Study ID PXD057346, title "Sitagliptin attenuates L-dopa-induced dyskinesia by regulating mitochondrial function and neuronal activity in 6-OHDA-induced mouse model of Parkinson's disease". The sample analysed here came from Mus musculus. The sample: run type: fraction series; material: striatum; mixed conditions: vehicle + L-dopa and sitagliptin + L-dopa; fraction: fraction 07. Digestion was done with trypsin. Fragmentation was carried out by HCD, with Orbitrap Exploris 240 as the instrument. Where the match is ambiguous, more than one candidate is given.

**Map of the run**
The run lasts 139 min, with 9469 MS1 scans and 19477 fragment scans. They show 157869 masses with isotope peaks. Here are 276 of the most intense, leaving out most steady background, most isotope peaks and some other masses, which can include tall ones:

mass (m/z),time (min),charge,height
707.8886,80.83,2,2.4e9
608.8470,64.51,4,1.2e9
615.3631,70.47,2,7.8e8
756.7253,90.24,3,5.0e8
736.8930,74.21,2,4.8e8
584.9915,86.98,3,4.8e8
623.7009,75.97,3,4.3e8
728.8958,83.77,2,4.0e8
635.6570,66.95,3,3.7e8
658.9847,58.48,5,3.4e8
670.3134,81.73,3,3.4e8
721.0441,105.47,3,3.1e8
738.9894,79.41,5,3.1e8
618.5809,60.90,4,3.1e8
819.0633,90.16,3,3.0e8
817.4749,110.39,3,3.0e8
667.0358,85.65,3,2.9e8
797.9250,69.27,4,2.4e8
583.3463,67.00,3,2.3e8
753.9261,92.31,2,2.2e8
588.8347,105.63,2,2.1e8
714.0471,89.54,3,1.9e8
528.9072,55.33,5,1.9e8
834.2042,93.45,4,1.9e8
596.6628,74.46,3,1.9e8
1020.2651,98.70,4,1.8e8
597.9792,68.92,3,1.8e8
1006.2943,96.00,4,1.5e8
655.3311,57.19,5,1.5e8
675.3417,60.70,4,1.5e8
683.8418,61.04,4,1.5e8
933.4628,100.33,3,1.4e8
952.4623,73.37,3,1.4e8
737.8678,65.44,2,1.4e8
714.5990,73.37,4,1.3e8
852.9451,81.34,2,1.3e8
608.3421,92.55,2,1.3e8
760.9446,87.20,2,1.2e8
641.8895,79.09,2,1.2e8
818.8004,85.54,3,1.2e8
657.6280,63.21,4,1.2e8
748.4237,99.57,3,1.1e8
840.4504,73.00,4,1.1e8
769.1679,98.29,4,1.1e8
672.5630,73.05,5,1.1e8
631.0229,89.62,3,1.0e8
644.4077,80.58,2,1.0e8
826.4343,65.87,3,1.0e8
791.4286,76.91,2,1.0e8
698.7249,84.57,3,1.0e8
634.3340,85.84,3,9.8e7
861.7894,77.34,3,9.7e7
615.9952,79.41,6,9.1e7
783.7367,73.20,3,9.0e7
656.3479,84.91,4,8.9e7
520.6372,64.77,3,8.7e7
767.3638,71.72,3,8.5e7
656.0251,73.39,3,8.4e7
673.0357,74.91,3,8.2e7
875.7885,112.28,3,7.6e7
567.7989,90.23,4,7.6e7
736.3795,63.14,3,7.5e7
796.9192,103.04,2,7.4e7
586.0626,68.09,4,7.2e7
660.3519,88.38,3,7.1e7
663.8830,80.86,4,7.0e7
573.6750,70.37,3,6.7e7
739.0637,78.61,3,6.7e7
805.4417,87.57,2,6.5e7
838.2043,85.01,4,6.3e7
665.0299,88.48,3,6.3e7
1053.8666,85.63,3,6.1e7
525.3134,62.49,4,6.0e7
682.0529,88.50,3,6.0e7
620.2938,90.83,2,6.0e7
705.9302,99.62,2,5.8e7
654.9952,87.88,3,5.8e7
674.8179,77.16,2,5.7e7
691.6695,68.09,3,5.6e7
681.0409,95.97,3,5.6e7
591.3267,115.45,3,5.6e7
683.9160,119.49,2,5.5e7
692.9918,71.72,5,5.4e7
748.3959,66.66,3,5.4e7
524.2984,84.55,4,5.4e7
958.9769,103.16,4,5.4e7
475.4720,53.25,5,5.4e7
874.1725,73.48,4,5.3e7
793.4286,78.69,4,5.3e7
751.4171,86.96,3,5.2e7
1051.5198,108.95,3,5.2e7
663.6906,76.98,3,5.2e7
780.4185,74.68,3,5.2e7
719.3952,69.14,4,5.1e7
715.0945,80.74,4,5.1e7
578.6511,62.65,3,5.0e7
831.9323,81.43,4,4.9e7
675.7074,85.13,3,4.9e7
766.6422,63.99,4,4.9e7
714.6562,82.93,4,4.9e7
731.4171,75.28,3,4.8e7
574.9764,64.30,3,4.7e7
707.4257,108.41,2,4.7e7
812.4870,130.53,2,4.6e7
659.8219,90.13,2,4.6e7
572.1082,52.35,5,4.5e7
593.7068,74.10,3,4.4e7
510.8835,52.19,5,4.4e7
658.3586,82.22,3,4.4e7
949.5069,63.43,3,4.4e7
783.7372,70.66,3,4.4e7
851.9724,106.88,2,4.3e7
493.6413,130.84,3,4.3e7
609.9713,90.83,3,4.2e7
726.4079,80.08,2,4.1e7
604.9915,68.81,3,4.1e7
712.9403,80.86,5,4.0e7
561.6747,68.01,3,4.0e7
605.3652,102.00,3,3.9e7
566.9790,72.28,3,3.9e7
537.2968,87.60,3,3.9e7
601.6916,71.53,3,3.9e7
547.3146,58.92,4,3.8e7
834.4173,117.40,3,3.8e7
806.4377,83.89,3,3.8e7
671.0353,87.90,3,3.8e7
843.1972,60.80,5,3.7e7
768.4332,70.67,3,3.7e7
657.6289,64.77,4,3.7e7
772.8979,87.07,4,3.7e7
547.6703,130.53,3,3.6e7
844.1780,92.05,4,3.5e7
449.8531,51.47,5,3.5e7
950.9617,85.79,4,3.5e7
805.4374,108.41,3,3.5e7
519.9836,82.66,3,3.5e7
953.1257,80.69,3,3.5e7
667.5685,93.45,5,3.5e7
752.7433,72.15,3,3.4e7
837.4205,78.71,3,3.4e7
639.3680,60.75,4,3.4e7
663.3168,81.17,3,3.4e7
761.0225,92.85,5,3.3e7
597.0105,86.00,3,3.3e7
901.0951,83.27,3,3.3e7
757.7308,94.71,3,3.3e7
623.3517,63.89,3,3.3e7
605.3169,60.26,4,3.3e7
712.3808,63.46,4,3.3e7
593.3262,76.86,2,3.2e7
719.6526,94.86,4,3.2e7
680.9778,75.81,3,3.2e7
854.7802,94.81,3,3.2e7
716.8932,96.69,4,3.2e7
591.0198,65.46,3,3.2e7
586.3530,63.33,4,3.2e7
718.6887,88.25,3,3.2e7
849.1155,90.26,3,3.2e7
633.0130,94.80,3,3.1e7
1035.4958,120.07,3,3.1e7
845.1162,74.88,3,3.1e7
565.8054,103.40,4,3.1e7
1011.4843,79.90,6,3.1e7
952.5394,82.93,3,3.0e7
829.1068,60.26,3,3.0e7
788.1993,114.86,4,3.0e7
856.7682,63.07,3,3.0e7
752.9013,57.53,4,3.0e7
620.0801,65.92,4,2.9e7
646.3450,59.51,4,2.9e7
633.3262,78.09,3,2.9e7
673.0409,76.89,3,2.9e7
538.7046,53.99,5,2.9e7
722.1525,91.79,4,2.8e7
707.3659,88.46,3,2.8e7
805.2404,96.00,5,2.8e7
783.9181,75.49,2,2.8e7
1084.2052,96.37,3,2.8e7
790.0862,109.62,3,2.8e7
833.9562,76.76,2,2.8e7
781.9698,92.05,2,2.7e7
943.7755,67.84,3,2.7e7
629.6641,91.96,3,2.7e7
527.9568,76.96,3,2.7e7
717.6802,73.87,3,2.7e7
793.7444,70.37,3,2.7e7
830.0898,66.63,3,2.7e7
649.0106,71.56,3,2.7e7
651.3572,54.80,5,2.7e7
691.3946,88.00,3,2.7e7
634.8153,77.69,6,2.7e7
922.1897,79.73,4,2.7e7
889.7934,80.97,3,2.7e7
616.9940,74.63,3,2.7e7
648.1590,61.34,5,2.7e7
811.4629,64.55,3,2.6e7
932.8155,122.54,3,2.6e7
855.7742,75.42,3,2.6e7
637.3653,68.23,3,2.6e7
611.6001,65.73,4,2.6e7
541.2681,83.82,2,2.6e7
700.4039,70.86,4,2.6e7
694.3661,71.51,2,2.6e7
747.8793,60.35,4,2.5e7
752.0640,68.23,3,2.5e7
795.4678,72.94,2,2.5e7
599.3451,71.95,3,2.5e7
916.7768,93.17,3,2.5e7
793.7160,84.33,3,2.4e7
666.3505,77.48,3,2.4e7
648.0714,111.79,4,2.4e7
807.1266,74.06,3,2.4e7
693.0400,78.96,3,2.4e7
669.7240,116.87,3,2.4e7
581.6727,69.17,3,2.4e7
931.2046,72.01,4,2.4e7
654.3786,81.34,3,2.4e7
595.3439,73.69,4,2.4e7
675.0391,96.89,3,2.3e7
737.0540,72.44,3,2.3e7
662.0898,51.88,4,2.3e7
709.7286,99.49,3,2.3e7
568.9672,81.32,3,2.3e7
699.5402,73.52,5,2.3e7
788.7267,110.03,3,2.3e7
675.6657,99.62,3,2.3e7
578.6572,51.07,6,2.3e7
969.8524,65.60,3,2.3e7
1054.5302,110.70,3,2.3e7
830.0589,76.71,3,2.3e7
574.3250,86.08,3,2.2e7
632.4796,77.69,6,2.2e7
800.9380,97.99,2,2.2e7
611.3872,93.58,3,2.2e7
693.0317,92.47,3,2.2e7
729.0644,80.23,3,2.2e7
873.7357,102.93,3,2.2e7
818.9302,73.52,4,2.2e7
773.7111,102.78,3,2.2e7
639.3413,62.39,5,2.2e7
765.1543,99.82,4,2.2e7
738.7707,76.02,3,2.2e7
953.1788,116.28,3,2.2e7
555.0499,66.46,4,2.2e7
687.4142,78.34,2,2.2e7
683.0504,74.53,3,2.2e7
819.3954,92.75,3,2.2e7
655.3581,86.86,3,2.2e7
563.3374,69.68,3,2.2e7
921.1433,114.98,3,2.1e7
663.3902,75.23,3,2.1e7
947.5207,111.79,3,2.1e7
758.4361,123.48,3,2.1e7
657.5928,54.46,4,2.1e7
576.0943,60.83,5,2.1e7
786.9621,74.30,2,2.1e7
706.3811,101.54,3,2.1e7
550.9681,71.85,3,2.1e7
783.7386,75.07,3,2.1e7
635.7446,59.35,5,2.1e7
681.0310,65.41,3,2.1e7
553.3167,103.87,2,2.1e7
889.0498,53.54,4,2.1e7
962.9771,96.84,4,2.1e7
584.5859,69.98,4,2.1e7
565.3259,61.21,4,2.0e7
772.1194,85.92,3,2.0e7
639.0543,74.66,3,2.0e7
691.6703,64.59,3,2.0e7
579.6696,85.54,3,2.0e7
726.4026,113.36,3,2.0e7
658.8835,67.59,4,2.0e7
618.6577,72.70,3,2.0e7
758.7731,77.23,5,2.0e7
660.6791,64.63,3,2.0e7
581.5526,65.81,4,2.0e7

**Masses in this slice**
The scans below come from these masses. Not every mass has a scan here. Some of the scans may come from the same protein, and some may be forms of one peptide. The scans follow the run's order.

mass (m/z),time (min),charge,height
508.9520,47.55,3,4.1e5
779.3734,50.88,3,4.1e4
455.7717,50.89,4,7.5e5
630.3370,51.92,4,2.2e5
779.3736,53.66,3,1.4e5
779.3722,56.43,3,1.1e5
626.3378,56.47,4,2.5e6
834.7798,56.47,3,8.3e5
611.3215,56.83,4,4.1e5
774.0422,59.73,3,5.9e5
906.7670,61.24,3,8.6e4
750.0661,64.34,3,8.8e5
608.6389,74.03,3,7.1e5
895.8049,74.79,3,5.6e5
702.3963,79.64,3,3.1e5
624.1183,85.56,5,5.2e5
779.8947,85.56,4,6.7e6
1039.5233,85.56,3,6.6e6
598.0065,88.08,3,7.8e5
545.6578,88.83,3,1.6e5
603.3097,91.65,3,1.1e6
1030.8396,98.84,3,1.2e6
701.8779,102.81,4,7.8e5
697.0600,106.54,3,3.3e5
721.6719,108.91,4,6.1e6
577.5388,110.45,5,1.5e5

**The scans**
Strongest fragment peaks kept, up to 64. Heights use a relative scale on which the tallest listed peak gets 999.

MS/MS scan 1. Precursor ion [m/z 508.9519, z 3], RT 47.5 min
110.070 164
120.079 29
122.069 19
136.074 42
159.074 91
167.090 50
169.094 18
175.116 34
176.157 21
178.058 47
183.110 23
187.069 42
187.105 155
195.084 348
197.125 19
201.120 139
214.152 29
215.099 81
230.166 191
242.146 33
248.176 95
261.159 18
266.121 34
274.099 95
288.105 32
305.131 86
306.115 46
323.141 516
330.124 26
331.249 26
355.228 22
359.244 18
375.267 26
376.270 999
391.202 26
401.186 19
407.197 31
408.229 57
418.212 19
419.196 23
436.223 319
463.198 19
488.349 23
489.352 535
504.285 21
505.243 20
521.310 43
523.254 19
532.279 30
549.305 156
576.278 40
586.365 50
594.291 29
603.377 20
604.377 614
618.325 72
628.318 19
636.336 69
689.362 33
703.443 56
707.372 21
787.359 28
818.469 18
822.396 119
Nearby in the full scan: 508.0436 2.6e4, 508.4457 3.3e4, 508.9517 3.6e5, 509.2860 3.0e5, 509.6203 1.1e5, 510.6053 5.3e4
Assignment: none found

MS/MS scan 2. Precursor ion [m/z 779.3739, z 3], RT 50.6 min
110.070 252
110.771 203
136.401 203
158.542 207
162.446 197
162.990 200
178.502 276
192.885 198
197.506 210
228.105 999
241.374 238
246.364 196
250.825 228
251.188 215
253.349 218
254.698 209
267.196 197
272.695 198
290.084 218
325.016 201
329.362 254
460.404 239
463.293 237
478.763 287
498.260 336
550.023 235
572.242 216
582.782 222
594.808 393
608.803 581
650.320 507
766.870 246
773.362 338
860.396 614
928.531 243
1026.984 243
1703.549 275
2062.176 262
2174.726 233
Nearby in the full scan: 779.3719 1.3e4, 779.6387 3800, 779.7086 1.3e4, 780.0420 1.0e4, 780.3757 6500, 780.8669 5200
Assignment: (tmt)-RAQELEMEM(ox)LSSTSPPER [55%] or (tmt)-RAQELEM(ox)EMLSSTSPPER [5%]
These differ only in where the modification sits.
Source protein: D(2) dopamine receptor (Drd2, P61168), if the peptide is right
Identified fragments, assuming the first:
478.763: b6^2
498.260: y4
608.803: b8^2
860.396: y8

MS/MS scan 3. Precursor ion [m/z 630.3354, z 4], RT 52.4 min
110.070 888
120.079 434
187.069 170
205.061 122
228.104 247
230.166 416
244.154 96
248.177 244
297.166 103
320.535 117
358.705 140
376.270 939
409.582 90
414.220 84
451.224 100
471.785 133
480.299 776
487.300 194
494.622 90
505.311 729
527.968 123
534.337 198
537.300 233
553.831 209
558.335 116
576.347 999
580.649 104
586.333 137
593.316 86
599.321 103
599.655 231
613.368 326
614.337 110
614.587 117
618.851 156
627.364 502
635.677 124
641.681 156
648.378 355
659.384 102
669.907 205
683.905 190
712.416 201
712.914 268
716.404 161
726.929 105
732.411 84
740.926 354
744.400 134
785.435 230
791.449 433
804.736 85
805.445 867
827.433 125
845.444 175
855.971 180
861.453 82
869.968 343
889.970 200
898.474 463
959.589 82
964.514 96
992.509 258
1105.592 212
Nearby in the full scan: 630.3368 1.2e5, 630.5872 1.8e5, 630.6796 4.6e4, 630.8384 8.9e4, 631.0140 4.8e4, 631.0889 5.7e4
Assignment: (tmt)-RK(tmt)TDFFIGGEEGM(ox)AEK(tmt) [99%]
Source protein: Nuclear migration protein nudC (Nudc, O35685)
Identified fragments:
120.079: imm F
187.069: internal GE
205.061: internal GM(ox)
230.166: intact tag
244.154: y2-18^2
320.535: b4^3
376.270: y1
471.785: b4-17^2
480.299: b4^2
487.300: y2-18
505.311: y2
537.300: b10^3
553.831: b5^2
558.335: y3-18
576.347: y3
599.321: b12^3
614.337: prec-64^4
614.587: prec-64^4 isotope
618.851: b6-17^2
627.364: b6^2
659.384: y4-64
683.905: b7^2
712.416: b8^2
712.914: b8^2 isotope
716.404: y5-64
732.411: b9-17^2
740.926: b9^2
805.445: b10^2
845.444: y6-64
861.453: b11-17^2
869.968: b11^2
889.970: b12-17^2
898.474: b12^2
959.589: b4

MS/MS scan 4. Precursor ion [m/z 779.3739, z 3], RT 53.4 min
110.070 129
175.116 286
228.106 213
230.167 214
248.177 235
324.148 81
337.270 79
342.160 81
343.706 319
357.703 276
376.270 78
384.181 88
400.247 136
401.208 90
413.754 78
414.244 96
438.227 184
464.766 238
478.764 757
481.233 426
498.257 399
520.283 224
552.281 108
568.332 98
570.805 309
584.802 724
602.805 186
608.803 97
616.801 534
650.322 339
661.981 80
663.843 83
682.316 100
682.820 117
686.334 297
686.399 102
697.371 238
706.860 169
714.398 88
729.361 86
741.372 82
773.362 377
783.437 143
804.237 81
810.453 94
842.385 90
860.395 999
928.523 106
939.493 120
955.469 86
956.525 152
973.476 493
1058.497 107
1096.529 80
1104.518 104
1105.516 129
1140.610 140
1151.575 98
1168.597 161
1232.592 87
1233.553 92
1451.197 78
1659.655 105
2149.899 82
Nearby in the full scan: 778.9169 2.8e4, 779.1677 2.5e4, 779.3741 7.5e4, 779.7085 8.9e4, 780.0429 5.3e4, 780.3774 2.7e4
Assignment: (tmt)-RAQELEM(ox)EMLSSTSPPER [99%]
Source protein: D(2) dopamine receptor (Drd2, P61168)
Identified fragments:
175.116: y1
230.167: intact tag
324.148: internal PPE
357.703: b4^2
384.181: y3-17
401.208: y3
414.244: b5^2
478.764: b6^2
481.233: y4-17
498.257: y4
552.281: b7^2
568.332: b3-17
616.801: b8^2
682.316: b9^2
682.820: b9^2 isotope
686.334: y6
686.399: a4
697.371: b4-17
714.398: b4
773.362: y7
810.453: b5-17
842.385: y8-18
860.395: y8
928.523: a6
939.493: b6-17
955.469: y9-18
956.525: b6
973.476: y9
1104.518: y10
1105.516: y10 isotope
1168.597: b8-64
1232.592: b8
1233.553: y11

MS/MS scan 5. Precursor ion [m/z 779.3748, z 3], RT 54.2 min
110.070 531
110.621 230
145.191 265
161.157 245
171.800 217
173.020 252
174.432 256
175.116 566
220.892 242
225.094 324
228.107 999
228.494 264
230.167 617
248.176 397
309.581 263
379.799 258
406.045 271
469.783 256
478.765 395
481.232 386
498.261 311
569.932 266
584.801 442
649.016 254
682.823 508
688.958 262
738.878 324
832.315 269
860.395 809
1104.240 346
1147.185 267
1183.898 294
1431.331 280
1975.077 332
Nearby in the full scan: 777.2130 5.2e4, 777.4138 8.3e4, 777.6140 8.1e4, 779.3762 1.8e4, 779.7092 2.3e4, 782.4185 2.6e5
Assignment: (tmt)-RAQELEMEM(ox)LSSTSPPER [35%] or (tmt)-RAQELEM(ox)EMLSSTSPPER [25%]
These differ only in where the modification sits.
Source protein: D(2) dopamine receptor (Drd2, P61168), if the peptide is right
Identified fragments, assuming the first:
175.116: y1
230.167: intact tag
478.765: b6^2
481.232: y4-17
498.261: y4
860.395: y8

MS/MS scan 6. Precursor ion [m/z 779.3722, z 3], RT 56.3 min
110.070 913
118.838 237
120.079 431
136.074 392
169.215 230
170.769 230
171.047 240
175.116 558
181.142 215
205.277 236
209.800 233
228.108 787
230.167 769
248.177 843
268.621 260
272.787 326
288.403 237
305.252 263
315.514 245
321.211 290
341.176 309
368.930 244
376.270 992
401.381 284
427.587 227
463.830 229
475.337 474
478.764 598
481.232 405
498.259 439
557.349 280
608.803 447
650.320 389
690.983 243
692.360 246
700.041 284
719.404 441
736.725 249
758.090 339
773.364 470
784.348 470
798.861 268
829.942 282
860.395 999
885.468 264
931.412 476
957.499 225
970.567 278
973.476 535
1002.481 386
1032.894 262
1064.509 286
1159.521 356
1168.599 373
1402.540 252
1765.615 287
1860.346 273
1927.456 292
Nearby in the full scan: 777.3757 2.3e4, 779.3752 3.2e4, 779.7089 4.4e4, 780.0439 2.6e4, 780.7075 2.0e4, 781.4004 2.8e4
Same precursor as scan 4, but 3 min later. A modification may sit on another residue here, which would move the fragments between the two sites. Recurring here: that scan's b6^2, y1, y4, y7, y8 and y9.
Assignment: (tmt)-RAQELEMEM(ox)LSSTSPPER [85%]
Source protein: D(2) dopamine receptor (Drd2, P61168)
Identified fragments:
175.116: y1
230.167: intact tag
478.764: b6^2
481.232: y4-17
498.259: y4
608.803: b8^2
773.364: y7
860.395: y8
931.412: y16-18^2
973.476: y9

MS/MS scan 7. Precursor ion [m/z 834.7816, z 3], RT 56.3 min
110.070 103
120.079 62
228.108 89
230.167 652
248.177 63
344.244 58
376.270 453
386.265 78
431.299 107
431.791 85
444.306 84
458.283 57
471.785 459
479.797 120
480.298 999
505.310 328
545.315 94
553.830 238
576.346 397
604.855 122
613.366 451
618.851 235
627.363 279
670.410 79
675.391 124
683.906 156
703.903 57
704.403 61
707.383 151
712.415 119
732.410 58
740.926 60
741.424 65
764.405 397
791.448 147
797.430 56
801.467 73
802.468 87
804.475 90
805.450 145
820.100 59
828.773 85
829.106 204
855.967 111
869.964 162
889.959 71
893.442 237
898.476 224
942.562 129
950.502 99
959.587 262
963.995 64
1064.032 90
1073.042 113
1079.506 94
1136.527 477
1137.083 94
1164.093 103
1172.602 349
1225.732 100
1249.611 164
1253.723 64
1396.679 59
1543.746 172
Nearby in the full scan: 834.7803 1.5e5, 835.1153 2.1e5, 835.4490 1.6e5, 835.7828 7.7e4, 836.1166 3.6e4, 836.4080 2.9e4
Compared with scan 3, the neutral mass is about 15.99 Da lighter. Recurring here: scan 3's b8^2, b9^2, b10^2, b11^2, b12^2, y1, y2 and y3.
Assignment: (tmt)-RK(tmt)TDFFIGGEEGMAEK(tmt) [99%]
Source protein: Nuclear migration protein nudC (Nudc, O35685)
Identified fragments:
120.079: imm F
230.167: intact tag
376.270: y1
386.265: b1
471.785: b4-17^2
480.298: b4^2
505.310: y2
545.315: b5-17^2
553.830: b5^2
576.346: y3
618.851: b6-17^2
627.363: b6^2
675.391: b7-17^2
683.906: b7^2
703.903: b8-17^2
704.403: b8-17^2 isotope
707.383: y4
712.415: b8^2
732.410: b9-17^2
740.926: b9^2
741.424: b9^2 isotope
764.405: y5
805.450: b10^2
828.773: prec-18^3
829.106: prec-17^3
869.964: b11^2
889.959: b12-17^2
893.442: y6
898.476: b12^2
942.562: b4-17
959.587: b4
963.995: b13^2
1064.032: b15^2
1079.506: y8
1136.527: y9
1225.732: a6
1249.611: y10
1253.723: b6
1396.679: y11
1543.746: y12

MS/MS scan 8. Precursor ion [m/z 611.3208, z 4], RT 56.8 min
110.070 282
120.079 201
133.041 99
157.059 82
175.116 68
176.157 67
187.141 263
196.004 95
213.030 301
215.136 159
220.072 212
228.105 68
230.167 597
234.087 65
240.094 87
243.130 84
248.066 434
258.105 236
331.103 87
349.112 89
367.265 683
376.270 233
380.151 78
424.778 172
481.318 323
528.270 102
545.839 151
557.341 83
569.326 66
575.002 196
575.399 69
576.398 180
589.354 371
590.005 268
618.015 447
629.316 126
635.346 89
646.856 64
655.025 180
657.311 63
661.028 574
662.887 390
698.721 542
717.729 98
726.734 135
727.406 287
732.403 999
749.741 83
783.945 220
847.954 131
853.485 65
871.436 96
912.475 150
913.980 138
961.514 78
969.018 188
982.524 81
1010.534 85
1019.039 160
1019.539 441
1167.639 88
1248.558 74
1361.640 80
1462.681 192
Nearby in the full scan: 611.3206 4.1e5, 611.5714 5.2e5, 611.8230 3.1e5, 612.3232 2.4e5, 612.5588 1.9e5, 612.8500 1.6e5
Assignment: SC(cam)TLEERIEFSELDK(tmt)K(tmt) [99%]
Source protein: Phosphomannomutase 1 (Pmm1, O35621)
Identified fragments:
120.079: imm F
133.041: imm C(cam)
187.141: internal TL-28
215.136: internal TL
220.072: a2
230.167: intact tag
243.130: internal LE
248.066: b2
331.103: b3-18
349.112: b3
367.265: y2^2
376.270: y1
424.778: y3^2
481.318: y4^2
528.270: internal LEER
545.839: y5^2
575.002: y10^3
589.354: y6^2
618.015: y11^3
661.028: y12^3
662.887: y7^2
698.721: y13^3
727.406: y8^2
732.403: y14^3
783.945: y9^2
853.485: y10-17^2
982.524: y12-17^2

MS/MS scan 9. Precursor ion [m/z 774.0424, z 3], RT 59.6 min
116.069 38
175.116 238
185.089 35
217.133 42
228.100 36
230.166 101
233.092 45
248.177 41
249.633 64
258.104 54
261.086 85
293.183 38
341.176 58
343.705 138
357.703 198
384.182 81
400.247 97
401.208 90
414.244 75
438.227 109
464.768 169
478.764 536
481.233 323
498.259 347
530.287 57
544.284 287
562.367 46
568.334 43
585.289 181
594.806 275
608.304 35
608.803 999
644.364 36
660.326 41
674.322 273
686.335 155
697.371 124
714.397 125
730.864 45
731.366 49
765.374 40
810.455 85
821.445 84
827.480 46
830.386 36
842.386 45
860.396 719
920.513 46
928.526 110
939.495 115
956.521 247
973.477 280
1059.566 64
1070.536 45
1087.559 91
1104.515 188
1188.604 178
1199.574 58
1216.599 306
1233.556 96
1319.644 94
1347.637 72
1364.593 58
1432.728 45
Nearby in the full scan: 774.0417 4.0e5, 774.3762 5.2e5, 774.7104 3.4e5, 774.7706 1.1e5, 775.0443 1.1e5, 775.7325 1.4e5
Against scan 6, this peptide measures about 15.99 Da lighter. Recurring here: that scan's b6^2, b8^2, y1, y4, y8 and y9.
Assignment: (tmt)-RAQELEMEMLSSTSPPER [99%]
Source protein: D(2) dopamine receptor (Drd2, P61168)
Identified fragments:
175.116: y1
185.089: internal SP
230.166: intact tag
233.092: internal EM-28
249.633: y4^2
258.104: internal QE
261.086: internal EM
293.183: b3^2
357.703: b4^2
384.182: y3-17
401.208: y3
414.244: b5^2
478.764: b6^2
481.233: y4-17
498.259: y4
544.284: b7^2
568.334: b3-17
585.289: y5
608.803: b8^2
674.322: b9^2
686.335: y6
697.371: b4-17
714.397: b4
730.864: b10^2
731.366: b10^2 isotope
765.374: b11-18^2
810.455: b5-17
827.480: b5
842.386: y8-18
860.396: y8
928.526: a6
939.495: b6-17
956.521: b6
973.477: y9
1059.566: a7
1070.536: b7-17
1087.559: b7
1104.515: y10
1188.604: a8
1199.574: b8-17
1216.599: b8
1233.556: y11
1319.644: a9
1347.637: b9
1364.593: y12

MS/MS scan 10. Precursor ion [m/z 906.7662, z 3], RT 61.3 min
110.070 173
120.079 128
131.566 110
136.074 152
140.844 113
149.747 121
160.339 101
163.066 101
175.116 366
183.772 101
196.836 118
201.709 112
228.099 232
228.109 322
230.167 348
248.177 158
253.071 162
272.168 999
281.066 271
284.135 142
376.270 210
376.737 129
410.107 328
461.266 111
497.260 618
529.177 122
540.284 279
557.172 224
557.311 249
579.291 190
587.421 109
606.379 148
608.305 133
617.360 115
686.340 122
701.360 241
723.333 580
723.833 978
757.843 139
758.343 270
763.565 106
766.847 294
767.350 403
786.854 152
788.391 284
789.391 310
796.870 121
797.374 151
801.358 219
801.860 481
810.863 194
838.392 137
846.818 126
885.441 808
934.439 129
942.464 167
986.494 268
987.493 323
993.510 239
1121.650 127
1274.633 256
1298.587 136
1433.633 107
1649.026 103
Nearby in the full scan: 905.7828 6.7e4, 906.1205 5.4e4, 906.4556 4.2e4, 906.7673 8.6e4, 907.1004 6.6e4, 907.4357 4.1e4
Assignment: (tmt)-K(tmt)C(cam)MDYSSDSSITPSGSPWVR [99%]
Source protein: La-related protein 6 (Larp6, Q8BN59)
Identified fragments:
136.074: imm Y
175.116: y1
230.167: intact tag
497.260: b4^2
540.284: y4-17
557.311: y4
587.421: b1
701.360: y6
723.333: b8^2
723.833: b8^2 isotope
757.843: b9-18^2
758.343: b9-17^2
766.847: b9^2
767.350: b9^2 isotope
788.391: y7
801.358: b10-18^2
801.860: b10-17^2
885.441: y8
986.494: y9
987.493: y9 isotope
993.510: b4

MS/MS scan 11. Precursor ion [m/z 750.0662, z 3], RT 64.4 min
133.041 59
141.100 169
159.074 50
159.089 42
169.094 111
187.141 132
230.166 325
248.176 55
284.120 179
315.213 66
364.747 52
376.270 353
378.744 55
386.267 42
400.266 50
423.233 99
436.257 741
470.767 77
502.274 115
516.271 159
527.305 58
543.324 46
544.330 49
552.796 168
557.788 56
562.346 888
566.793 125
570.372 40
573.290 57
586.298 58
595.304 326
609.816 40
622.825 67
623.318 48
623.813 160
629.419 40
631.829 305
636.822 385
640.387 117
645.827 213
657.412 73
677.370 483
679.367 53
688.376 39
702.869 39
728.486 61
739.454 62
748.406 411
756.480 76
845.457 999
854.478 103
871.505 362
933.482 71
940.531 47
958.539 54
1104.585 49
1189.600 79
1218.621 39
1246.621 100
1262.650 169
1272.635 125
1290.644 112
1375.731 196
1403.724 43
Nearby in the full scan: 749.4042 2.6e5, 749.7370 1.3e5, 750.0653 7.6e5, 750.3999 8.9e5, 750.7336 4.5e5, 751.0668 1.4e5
Assignment: (tmt)-RGTLVDC(cam)TGTLPADWK(tmt) [99%]
Source protein: Multiple epidermal growth factor-like domains protein 10 (Megf10, Q6DIB5)
Identified fragments:
133.041: imm C(cam)
141.100: internal PA-28
159.074: internal GT
159.089: imm W
169.094: internal PA
230.166: intact tag
284.120: internal PAD
376.270: y1
378.744: b5^2
386.267: b1
423.233: y5^2
436.257: b6^2
470.767: y6-18^2
516.271: b7^2
527.305: b3-17
544.330: b3
557.788: b8-18^2
562.346: y2
566.793: b8^2
586.298: b9-18^2
595.304: b9^2
629.419: a4
636.822: b10-18^2
640.387: b4-17
645.827: b10^2
657.412: b4
677.370: y3
728.486: a5
739.454: b5-17
748.406: y4
756.480: b5
845.457: y5
854.478: b6-17
871.505: b6
940.531: y6-18
958.539: y6
1189.600: b9
1262.650: a10
1272.635: b10-18
1290.644: b10
1375.731: a11
1403.724: b11

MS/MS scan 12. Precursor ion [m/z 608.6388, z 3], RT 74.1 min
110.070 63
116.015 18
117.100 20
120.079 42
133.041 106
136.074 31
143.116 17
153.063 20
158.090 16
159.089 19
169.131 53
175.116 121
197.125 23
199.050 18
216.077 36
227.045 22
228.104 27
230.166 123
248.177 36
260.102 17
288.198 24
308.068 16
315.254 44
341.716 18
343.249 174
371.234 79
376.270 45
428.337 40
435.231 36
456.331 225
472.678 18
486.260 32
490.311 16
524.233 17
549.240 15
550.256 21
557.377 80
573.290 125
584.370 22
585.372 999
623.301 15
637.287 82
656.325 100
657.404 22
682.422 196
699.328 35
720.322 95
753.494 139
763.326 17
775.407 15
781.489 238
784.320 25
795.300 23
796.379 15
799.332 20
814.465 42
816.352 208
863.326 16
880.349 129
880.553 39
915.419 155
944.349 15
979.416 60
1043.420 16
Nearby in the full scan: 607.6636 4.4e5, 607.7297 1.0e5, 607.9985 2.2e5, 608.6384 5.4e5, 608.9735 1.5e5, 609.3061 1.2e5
Assignment: (tmt)-LLEPVVC(cam)M(ox)SDM(ox)LR [99%]
Source protein: Vacuolar protein sorting-associated protein 4A (Vps4a, Q8VEJ9)
Identified fragments:
133.041: imm C(cam)
158.090: y1-17
169.131: internal PV-28
175.116: y1
197.125: internal PV
230.166: intact tag
260.102: internal VC(cam)
288.198: y2
308.068: internal C(cam)M(ox)
315.254: a1
343.249: b1
371.234: y3-64
428.337: a2
435.231: y3
456.331: b2
472.678: y7^2
486.260: y4-64
550.256: y4
557.377: a3
573.290: y5-64
585.372: b3
637.287: y5
682.422: b4
720.322: y6-64
753.494: a5
781.489: b5
784.320: y6
880.349: y7-64
880.553: b6
944.349: y7
979.416: y8-64
1043.420: y8

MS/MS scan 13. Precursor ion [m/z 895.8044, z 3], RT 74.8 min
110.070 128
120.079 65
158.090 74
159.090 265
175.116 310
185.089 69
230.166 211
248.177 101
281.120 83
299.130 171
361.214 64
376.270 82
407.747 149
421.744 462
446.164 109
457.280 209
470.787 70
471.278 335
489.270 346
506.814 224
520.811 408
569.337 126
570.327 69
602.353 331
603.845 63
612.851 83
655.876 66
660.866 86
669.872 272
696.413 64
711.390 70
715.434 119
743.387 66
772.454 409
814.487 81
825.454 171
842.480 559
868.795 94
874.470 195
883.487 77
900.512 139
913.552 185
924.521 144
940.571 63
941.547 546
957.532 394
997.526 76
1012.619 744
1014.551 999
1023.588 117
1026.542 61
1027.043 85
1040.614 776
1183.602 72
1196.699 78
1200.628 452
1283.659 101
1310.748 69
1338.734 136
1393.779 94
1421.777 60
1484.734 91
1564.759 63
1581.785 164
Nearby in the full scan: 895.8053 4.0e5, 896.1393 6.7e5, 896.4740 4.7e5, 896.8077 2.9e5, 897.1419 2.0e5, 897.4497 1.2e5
Assignment: (tmt)-VREVEVVPSNM(ox)WGGQGLLGASVR [99%]
Source protein: Golgi reassembly-stacking protein 1 (Gorasp1, Q91X51)
Identified fragments:
158.090: y1-17
159.090: imm W
175.116: y1
185.089: internal PS
230.166: intact tag
281.120: internal PSN-18
299.130: internal PSN
361.214: y3
421.744: b5^2
446.164: internal PSNM(ox)
471.278: b6^2
489.270: y5
520.811: b7^2
569.337: b8^2
602.353: y6
603.845: b9-18^2
612.851: b9^2
660.866: b10-18^2
669.872: b10^2
696.413: b4-17
715.434: y7
743.387: b11^2
772.454: y8
814.487: a5
825.454: b5-17
842.480: b5
874.470: prec-64^3
883.487: y9-17
900.512: y9
913.552: a6
924.521: b6-17
941.547: b6
957.532: y10
997.526: y11-17
1012.619: a7
1014.551: y11
1023.588: b7-17
1040.614: b7
1183.602: y12-17
1200.628: y12
1283.659: y13-64
1310.748: a10
1338.734: b10
1421.777: b11-64
1484.734: y15-64
1581.785: y16-64

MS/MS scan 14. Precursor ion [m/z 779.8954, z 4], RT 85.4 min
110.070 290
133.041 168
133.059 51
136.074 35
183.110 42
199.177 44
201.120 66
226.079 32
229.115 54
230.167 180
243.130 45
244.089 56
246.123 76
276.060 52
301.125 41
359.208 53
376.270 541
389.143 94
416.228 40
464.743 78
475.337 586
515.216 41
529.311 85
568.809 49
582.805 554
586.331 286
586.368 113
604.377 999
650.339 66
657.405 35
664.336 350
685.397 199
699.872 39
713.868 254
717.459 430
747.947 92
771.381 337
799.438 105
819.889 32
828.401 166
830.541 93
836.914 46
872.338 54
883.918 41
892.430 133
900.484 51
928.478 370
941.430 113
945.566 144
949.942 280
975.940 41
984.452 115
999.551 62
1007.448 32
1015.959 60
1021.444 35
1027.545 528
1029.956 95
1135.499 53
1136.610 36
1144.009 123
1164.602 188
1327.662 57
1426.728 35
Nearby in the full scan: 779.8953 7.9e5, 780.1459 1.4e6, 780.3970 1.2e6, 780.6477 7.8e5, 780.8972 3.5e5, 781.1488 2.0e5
Assignment: (tmt)-EGLGVNEVHYVDNQDC(cam)IDLIEVK(tmt) [99%]
Source protein: Unconventional myosin-VI (Myo6, Q64331)
Identified fragments:
110.070: imm H
133.041: imm C(cam)
136.074: imm Y
201.120: internal EV-28
226.079: internal NE-18
229.115: internal EV
230.167: intact tag
243.130: internal IE
244.089: internal NE
276.060: internal DC(cam)
301.125: internal HY
359.208: b1
376.270: y1
389.143: internal DC(cam)I
416.228: b2
475.337: y2
515.216: internal HYVD
529.311: b3
582.805: b9^2
586.331: b4
586.368: y3-18
604.377: y3
657.405: a5
664.336: b10^2
685.397: b5
713.868: b11^2
717.459: y4
771.381: b12^2
799.438: b6
819.889: b13-17^2
828.401: b13^2
830.541: y5
836.914: y12-18^2
883.918: b14-17^2
892.430: b14^2
900.484: a7
928.478: b7
941.430: b15-17^2
945.566: y6
949.942: b15^2
999.551: a8
1021.444: b16-17^2
1027.545: b8
1029.956: b16^2
1135.499: b18-17^2
1136.610: a9
1144.009: b18^2
1164.602: b9
1327.662: b10
1426.728: b11

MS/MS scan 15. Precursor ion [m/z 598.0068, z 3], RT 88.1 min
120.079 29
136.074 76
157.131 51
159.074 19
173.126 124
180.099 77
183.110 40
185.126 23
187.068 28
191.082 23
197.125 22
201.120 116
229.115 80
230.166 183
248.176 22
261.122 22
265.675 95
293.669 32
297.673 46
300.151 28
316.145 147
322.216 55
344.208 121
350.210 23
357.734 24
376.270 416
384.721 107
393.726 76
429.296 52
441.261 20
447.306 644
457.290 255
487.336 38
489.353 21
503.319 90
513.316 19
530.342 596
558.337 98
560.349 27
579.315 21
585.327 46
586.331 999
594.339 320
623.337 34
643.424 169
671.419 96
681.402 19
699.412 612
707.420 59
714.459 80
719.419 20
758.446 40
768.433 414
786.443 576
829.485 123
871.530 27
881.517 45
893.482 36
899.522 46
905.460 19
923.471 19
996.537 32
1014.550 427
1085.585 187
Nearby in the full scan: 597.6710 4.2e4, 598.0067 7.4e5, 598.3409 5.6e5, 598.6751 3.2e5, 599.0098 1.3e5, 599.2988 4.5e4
Assignment: (tmt)-NLEISIDALM(ox)AK(tmt) [99%]
Source protein: Unconventional myosin-VI (Myo6, Q64331)
Identified fragments:
157.131: internal AL-28
159.074: internal DA-28
173.126: internal IS-28
183.110: internal IS-18
185.126: internal AL
187.068: internal DA
201.120: internal IS
229.115: internal ID
230.166: intact tag
261.122: internal LM(ox)
265.675: y3-64^2
297.673: y3^2
300.151: internal IDA
316.145: internal SID
344.208: b1
376.270: y1
429.296: a2
447.306: y2
457.290: b2
530.342: y3-64
558.337: a3
586.331: b3
594.339: y3
643.424: y4-64
671.419: a4
681.402: b4-18
699.412: b4
707.420: y4
714.459: y5-64
758.446: a5
768.433: b5-18
786.443: b5
829.485: y6-64
871.530: a6
881.517: b6-18
893.482: y6
899.522: b6
996.537: b7-18
1014.550: b7
1085.585: b8

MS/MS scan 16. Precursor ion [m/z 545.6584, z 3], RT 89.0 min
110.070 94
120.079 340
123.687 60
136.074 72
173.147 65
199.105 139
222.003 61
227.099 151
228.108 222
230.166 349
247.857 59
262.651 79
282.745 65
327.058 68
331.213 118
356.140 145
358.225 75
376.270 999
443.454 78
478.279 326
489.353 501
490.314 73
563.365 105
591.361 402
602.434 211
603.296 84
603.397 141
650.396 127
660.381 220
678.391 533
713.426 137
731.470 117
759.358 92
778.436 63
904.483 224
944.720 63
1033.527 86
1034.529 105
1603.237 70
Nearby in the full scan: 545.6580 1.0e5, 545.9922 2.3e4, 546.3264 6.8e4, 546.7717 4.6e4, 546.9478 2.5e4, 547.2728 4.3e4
Assignment: (tmt)-TFISPEELIK(tmt) [99%]
Source protein: CRK SH3-binding GNRP (Rapgef1, Q3UHC1)
Identified fragments:
120.079: imm F
199.105: internal PE-28
227.099: internal PE
230.166: intact tag
331.213: b1
356.140: internal PEE
376.270: y1
478.279: b2
489.353: y2
563.365: a3
591.361: b3
602.434: y3
650.396: a4
660.381: b4-18
678.391: b4
731.470: y4
904.483: b6
1033.527: b7
1034.529: b7 isotope

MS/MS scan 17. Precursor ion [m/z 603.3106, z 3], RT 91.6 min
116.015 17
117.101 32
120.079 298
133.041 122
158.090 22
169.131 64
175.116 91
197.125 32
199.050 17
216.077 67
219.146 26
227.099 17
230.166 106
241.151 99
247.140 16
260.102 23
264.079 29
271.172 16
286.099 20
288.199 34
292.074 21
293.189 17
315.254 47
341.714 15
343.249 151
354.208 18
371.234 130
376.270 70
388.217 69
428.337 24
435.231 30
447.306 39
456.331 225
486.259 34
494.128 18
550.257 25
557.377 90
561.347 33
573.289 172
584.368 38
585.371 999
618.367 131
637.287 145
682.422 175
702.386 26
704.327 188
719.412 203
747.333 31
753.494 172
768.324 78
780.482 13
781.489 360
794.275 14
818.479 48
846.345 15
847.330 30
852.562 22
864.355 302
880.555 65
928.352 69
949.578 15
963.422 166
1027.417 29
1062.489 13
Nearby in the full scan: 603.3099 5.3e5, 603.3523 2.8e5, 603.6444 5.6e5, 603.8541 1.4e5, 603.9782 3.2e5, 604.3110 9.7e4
Relative to scan 12, this peptide measures about 15.98 Da lighter. Shared peaks include that scan's b4, b5, b6, y1, y2, y3, y4 and y5. Moved by the same mass: that scan's y6 to 768.324, y7 to 928.352, y8 to 1027.417.
Assignment: (tmt)-LLEPVVC(cam)MSDM(ox)LR [99%]
Source protein: Vacuolar protein sorting-associated protein 4A (Vps4a, Q8VEJ9)
Identified fragments:
133.041: imm C(cam)
158.090: y1-17
169.131: internal PV-28
175.116: y1
197.125: internal PV
227.099: internal EP
230.166: intact tag
260.102: internal VC(cam)
264.079: internal C(cam)M-28
271.172: y2-17
288.199: y2
292.074: internal C(cam)M
315.254: a1
343.249: b1
371.234: y3-64
428.337: a2
435.231: y3
456.331: b2
486.259: y4-64
494.128: internal C(cam)MSD
550.257: y4
557.377: a3
573.289: y5-64
585.371: b3
637.287: y5
682.422: b4
704.327: y6-64
753.494: a5
768.324: y6
781.489: b5
852.562: a6
864.355: y7-64
880.555: b6
928.352: y7
963.422: y8-64
1027.417: y8
1062.489: y9-64

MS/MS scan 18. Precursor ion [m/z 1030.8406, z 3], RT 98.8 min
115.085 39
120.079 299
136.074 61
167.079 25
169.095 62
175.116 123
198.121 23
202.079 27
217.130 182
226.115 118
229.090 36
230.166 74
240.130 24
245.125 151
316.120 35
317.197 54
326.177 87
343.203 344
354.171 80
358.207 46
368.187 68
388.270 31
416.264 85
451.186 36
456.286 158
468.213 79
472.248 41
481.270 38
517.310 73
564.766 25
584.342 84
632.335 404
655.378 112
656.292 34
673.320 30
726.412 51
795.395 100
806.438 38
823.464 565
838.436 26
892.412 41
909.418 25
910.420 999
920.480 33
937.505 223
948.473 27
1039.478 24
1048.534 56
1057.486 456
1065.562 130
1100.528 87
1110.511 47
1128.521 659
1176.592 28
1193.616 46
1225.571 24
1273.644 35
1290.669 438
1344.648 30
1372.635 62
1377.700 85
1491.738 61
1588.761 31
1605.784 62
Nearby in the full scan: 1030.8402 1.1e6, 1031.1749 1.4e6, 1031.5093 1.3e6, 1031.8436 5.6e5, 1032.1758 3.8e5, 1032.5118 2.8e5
Assignment: (tmt)-SVTDYDFAPFLNNSPQQNPAAQLPAR [99%]
Source protein: Unconventional myosin-VI (Myo6, Q64331)
Identified fragments:
120.079: imm F
136.074: imm Y
169.095: internal AP
175.116: y1
198.121: internal PQ-28
202.079: internal NS
217.130: internal PF-28
226.115: internal PQ
229.090: internal NN
230.166: intact tag
240.130: internal PAA
245.125: internal PF
316.120: internal NNS
317.197: b1
326.177: y3-17
343.203: y3
354.171: internal PQQ
358.207: internal PFL
368.187: internal PAAQ
388.270: a2
416.264: b2
456.286: y4
468.213: internal PQQN
472.248: internal PFLN
481.270: internal PAAQL
517.310: b3
584.342: y5
632.335: b4
655.378: y6
673.320: internal PFLNNS
726.412: y7
795.395: b5
806.438: y8-17
823.464: y8
892.412: b6-18
910.420: b6
920.480: y9-17
937.505: y9
1039.478: b7-18
1048.534: y10-17
1057.486: b7
1065.562: y10
1100.528: a8
1110.511: b8-18
1128.521: b8
1176.592: y11-17
1193.616: y11
1225.571: b9
1273.644: y12-17
1290.669: y12
1344.648: a10
1372.635: b10
1377.700: y13
1491.738: y14
1588.761: y15-17
1605.784: y15

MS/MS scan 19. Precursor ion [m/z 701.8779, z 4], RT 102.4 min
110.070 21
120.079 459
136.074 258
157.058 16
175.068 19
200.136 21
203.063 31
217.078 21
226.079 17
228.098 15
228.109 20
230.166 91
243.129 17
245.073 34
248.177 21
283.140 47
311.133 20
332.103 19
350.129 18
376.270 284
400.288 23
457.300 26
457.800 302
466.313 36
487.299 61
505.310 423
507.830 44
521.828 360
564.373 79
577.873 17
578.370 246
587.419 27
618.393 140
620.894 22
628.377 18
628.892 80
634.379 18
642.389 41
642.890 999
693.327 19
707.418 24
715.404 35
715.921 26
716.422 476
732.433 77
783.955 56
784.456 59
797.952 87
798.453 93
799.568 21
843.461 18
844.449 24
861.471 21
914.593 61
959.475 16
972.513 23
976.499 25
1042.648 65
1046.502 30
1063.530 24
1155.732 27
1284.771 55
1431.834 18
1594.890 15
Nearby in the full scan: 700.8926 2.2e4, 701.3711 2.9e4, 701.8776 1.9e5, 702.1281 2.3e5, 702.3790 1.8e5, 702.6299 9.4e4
Assignment: (tmt)-K(tmt)LVDQIEFYFSDENLEK(tmt) [99%]
Source protein: La-related protein 6 (Larp6, Q8BN59)
Identified fragments:
120.079: imm F
136.074: imm Y
175.068: internal SD-28
203.063: internal SD
217.078: internal DE-28
230.166: intact tag
243.129: internal IE
245.073: internal DE
283.140: internal FY-28
311.133: internal FY
332.103: internal SDE
350.129: internal FSD
376.270: y1
400.288: b3^2
457.800: b4^2
487.299: y2-18
505.310: y2
521.828: b5^2
578.370: b6^2
587.419: b1
618.393: y3
634.379: b7-17^2
642.890: b7^2
707.418: b8-18^2
715.404: y4-17
716.422: b8^2
732.433: y4
797.952: b9^2
798.453: b9^2 isotope
799.568: b3
843.461: y5-18
844.449: y5-17
861.471: y5
914.593: b4
959.475: y6-17
972.513: b12^2
976.499: y6
1042.648: b5
1046.502: y7-17
1063.530: y7
1155.732: b6
1284.771: b7
1431.834: b8
1594.890: b9

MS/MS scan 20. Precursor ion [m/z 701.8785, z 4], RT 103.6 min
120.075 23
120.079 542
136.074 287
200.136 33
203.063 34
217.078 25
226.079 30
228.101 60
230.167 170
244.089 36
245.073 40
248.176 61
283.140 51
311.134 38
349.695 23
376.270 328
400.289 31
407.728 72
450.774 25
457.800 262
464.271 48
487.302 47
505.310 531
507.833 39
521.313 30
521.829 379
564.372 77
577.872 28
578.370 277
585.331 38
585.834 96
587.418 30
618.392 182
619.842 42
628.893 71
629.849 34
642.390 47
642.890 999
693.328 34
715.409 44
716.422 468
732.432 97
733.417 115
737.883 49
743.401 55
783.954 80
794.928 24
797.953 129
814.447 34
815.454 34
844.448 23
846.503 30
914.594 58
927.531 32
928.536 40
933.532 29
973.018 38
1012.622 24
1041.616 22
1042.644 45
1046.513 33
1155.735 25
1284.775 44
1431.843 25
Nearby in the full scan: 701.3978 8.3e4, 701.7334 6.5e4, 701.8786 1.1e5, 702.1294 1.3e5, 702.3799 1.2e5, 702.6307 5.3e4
The same precursor as scan 19. Shared peaks include scan 19's b7^2, b8, b8^2, b9^2, y1, y2, y3 and y4.
Assignment: (tmt)-K(tmt)LVDQIEFYFSDENLEK(tmt) [99%]
Source protein: La-related protein 6 (Larp6, Q8BN59)
Identified fragments:
120.079: imm F
136.074: imm Y
203.063: internal SD
217.078: internal DE-28
230.167: intact tag
244.089: internal DQ
245.073: internal DE
283.140: internal FY-28
311.134: internal FY
376.270: y1
400.289: b3^2
457.800: b4^2
487.302: y2-18
505.310: y2
521.829: b5^2
578.370: b6^2
587.418: b1
618.392: y3
642.890: b7^2
715.409: y4-17
716.422: b8^2
732.432: y4
797.953: b9^2
844.448: y5-17
914.594: b4
1042.644: b5
1046.513: y7-17
1155.735: b6
1284.775: b7
1431.843: b8

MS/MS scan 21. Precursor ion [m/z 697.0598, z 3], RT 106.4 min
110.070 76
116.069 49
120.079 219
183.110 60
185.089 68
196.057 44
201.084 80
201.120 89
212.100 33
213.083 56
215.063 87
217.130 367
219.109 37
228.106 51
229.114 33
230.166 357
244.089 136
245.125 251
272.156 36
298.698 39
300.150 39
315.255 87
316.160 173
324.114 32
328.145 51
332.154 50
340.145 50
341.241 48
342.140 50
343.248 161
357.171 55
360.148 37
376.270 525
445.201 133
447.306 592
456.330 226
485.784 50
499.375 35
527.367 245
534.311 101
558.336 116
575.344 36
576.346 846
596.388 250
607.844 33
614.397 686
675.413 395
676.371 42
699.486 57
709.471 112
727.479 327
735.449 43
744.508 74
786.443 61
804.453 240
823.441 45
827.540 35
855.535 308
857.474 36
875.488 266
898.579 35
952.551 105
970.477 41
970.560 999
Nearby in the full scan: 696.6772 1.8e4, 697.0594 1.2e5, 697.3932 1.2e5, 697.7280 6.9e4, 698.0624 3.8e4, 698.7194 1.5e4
Assignment: (tmt)-ILASLQDPFAEVEAK(tmt) [99%]
Source protein: Kinesin-like protein KIF17 (Kif17, Q99PW8)
Identified fragments:
120.079: imm F
183.110: internal SL-18
185.089: internal DP-28
201.084: internal AE
201.120: internal SL
213.083: internal DP
217.130: internal PF-28
219.109: internal FA
229.114: internal EV
230.166: intact tag
244.089: internal QD
245.125: internal PF
272.156: internal LAS
300.150: internal AEV
315.255: a1
316.160: internal PFA
343.248: b1
357.171: internal LQD
360.148: internal DPF
376.270: y1
445.201: internal PFAE
447.306: y2
456.330: b2
499.375: a3
527.367: b3
558.336: y3-18
576.346: y3
596.388: b4-18
614.397: b4
675.413: y4
699.486: a5
709.471: b5-18
727.479: b5
786.443: y5-18
804.453: y5
827.540: a6
855.535: b6
857.474: y6-18
875.488: y6
952.551: b7-18
970.560: b7

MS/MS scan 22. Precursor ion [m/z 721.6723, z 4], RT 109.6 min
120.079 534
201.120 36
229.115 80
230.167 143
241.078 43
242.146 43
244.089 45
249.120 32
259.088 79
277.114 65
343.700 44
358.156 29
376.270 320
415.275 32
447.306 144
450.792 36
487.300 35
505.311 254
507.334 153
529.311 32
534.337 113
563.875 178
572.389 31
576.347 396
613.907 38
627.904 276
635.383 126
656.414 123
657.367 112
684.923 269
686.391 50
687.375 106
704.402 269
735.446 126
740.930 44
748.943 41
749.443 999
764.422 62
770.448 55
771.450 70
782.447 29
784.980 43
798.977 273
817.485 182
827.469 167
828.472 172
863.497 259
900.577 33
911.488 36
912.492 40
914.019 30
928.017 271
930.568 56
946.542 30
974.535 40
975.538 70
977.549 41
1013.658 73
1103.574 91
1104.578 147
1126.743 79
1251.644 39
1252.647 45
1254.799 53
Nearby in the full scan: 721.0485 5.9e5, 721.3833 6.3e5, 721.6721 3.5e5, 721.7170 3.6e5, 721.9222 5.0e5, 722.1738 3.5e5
Assignment: (tmt)-K(tmt)LEALLQGGEVEEVILQAEK(tmt) [99%]
Source protein: NADH dehydrogenase [ubiquinone] 1 alpha subcomplex subunit 5 (Ndufa5, Q9CPP6)
Identified fragments:
201.120: internal EV-28
229.115: internal EV
230.167: intact tag
241.078: internal EE-18
242.146: internal LQ
244.089: internal GGE
259.088: internal EE
343.700: y4-18^2
358.156: internal EVE
376.270: y1
415.275: b3^2
450.792: b4^2
487.300: y2-18
505.311: y2
507.334: b5^2
563.875: b6^2
576.347: y3
627.904: b7^2
656.414: b8^2
684.923: b9^2
686.391: y4-18
687.375: y4-17
704.402: y4
740.930: b10-17^2
749.443: b10^2
798.977: b11^2
817.485: y5
863.497: b12^2
900.577: b4
928.017: b13^2
930.568: y6
977.549: b14^2
1013.658: b5
1126.743: b6
1254.799: b7
Probably mixed in: (tmt)-LGEQLGFEFFETSAK(tmt), charge 3, m/z 721.05; its peaks: y2 447.306, b3 529.311, y3 534.337, y4 635.383, b4 657.367, y5 764.422, b5 770.448, b6 827.469, y6 911.488, b7 974.535, b8 1103.574

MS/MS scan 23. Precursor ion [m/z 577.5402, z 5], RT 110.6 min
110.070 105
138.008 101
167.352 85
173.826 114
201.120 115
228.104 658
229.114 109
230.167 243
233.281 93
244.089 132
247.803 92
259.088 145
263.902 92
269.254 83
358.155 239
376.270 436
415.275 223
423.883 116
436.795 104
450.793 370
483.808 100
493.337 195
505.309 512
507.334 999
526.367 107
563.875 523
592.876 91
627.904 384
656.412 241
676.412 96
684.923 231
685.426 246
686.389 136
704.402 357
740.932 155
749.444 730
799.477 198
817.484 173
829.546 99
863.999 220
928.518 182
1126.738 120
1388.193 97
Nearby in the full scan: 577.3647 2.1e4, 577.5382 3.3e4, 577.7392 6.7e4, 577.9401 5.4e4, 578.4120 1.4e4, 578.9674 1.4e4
Same neutral mass as scan 22, in a different charge state. The peaks in common include that scan's b7^2, b8^2, b9^2, b10^2, y1, y2, y4 and y5.
Assignment: (tmt)-K(tmt)LEALLQGGEVEEVILQAEK(tmt) [99%]
Source protein: NADH dehydrogenase [ubiquinone] 1 alpha subcomplex subunit 5 (Ndufa5, Q9CPP6)
Identified fragments:
201.120: internal EV-28
229.114: internal EV
230.167: intact tag
244.089: internal GGE
259.088: internal EE
358.155: internal EVE
376.270: y1
415.275: b3^2
450.793: b4^2
505.309: y2
507.334: b5^2
563.875: b6^2
627.904: b7^2
656.412: b8^2
676.412: b9-17^2
684.923: b9^2
685.426: b9^2 isotope
686.389: y4-18
704.402: y4
740.932: b10-17^2
749.444: b10^2
799.477: y5-18
817.484: y5
829.546: b3
1126.738: b6

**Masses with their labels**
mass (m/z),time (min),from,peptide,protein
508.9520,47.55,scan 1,unassigned,-
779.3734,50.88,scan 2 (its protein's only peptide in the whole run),(tmt)-RAQELEMEM(ox)LSSTSPPER (uncertain),"Drd2, if the peptide is right (rests on one peptide)"
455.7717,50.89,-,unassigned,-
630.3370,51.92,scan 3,(tmt)-RK(tmt)TDFFIGGEEGM(ox)AEK(tmt),Nudc
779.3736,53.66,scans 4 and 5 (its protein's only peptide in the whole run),(tmt)-RAQELEM(ox)EMLSSTSPPER,Drd2 (rests on one peptide)
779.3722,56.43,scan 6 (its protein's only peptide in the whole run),(tmt)-RAQELEMEM(ox)LSSTSPPER,Drd2 (rests on one peptide)
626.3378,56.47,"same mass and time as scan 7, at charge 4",(tmt)-RK(tmt)TDFFIGGEEGMAEK(tmt),Nudc
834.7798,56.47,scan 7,(tmt)-RK(tmt)TDFFIGGEEGMAEK(tmt),Nudc
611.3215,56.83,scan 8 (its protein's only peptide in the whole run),SC(cam)TLEERIEFSELDK(tmt)K(tmt),Pmm1 (rests on one peptide)
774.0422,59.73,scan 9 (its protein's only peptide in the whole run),(tmt)-RAQELEMEMLSSTSPPER,Drd2 (rests on one peptide)
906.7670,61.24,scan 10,(tmt)-K(tmt)C(cam)MDYSSDSSITPSGSPWVR,Larp6
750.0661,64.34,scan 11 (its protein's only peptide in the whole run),(tmt)-RGTLVDC(cam)TGTLPADWK(tmt),Megf10 (rests on one peptide)
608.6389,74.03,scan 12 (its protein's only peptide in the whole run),(tmt)-LLEPVVC(cam)M(ox)SDM(ox)LR,Vps4a (rests on one peptide)
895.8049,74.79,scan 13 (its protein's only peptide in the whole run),(tmt)-VREVEVVPSNM(ox)WGGQGLLGASVR,Gorasp1 (rests on one peptide)
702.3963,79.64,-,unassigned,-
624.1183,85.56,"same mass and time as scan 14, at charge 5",(tmt)-EGLGVNEVHYVDNQDC(cam)IDLIEVK(tmt),Myo6
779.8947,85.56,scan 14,(tmt)-EGLGVNEVHYVDNQDC(cam)IDLIEVK(tmt),Myo6
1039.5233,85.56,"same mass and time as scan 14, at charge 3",(tmt)-EGLGVNEVHYVDNQDC(cam)IDLIEVK(tmt),Myo6
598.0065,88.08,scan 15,(tmt)-NLEISIDALM(ox)AK(tmt),Myo6
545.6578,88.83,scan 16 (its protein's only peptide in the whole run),(tmt)-TFISPEELIK(tmt),Rapgef1 (rests on one peptide)
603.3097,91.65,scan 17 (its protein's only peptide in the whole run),(tmt)-LLEPVVC(cam)MSDM(ox)LR,Vps4a (rests on one peptide)
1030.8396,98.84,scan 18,(tmt)-SVTDYDFAPFLNNSPQQNPAAQLPAR,Myo6
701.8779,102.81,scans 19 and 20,(tmt)-K(tmt)LVDQIEFYFSDENLEK(tmt),Larp6
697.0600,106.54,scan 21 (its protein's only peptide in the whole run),(tmt)-ILASLQDPFAEVEAK(tmt),Kif17 (rests on one peptide)
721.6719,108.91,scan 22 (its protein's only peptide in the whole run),(tmt)-K(tmt)LEALLQGGEVEEVILQAEK(tmt),Ndufa5 (rests on one peptide)
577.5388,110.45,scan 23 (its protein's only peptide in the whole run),(tmt)-K(tmt)LEALLQGGEVEEVILQAEK(tmt),Ndufa5 (rests on one peptide)

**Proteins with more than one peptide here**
- Scans 10, 19 and 20: 2 peptides of La-related protein 6 (Larp6, Q8BN59). These scans cover residues 95-111 and 415-434 of its 492 residues.
- Scans 14, 15 and 18: 3 peptides of Unconventional myosin-VI (Myo6, Q64331). These scans cover residues 499-521, 873-884 and 1110-1135 of its 1262 residues.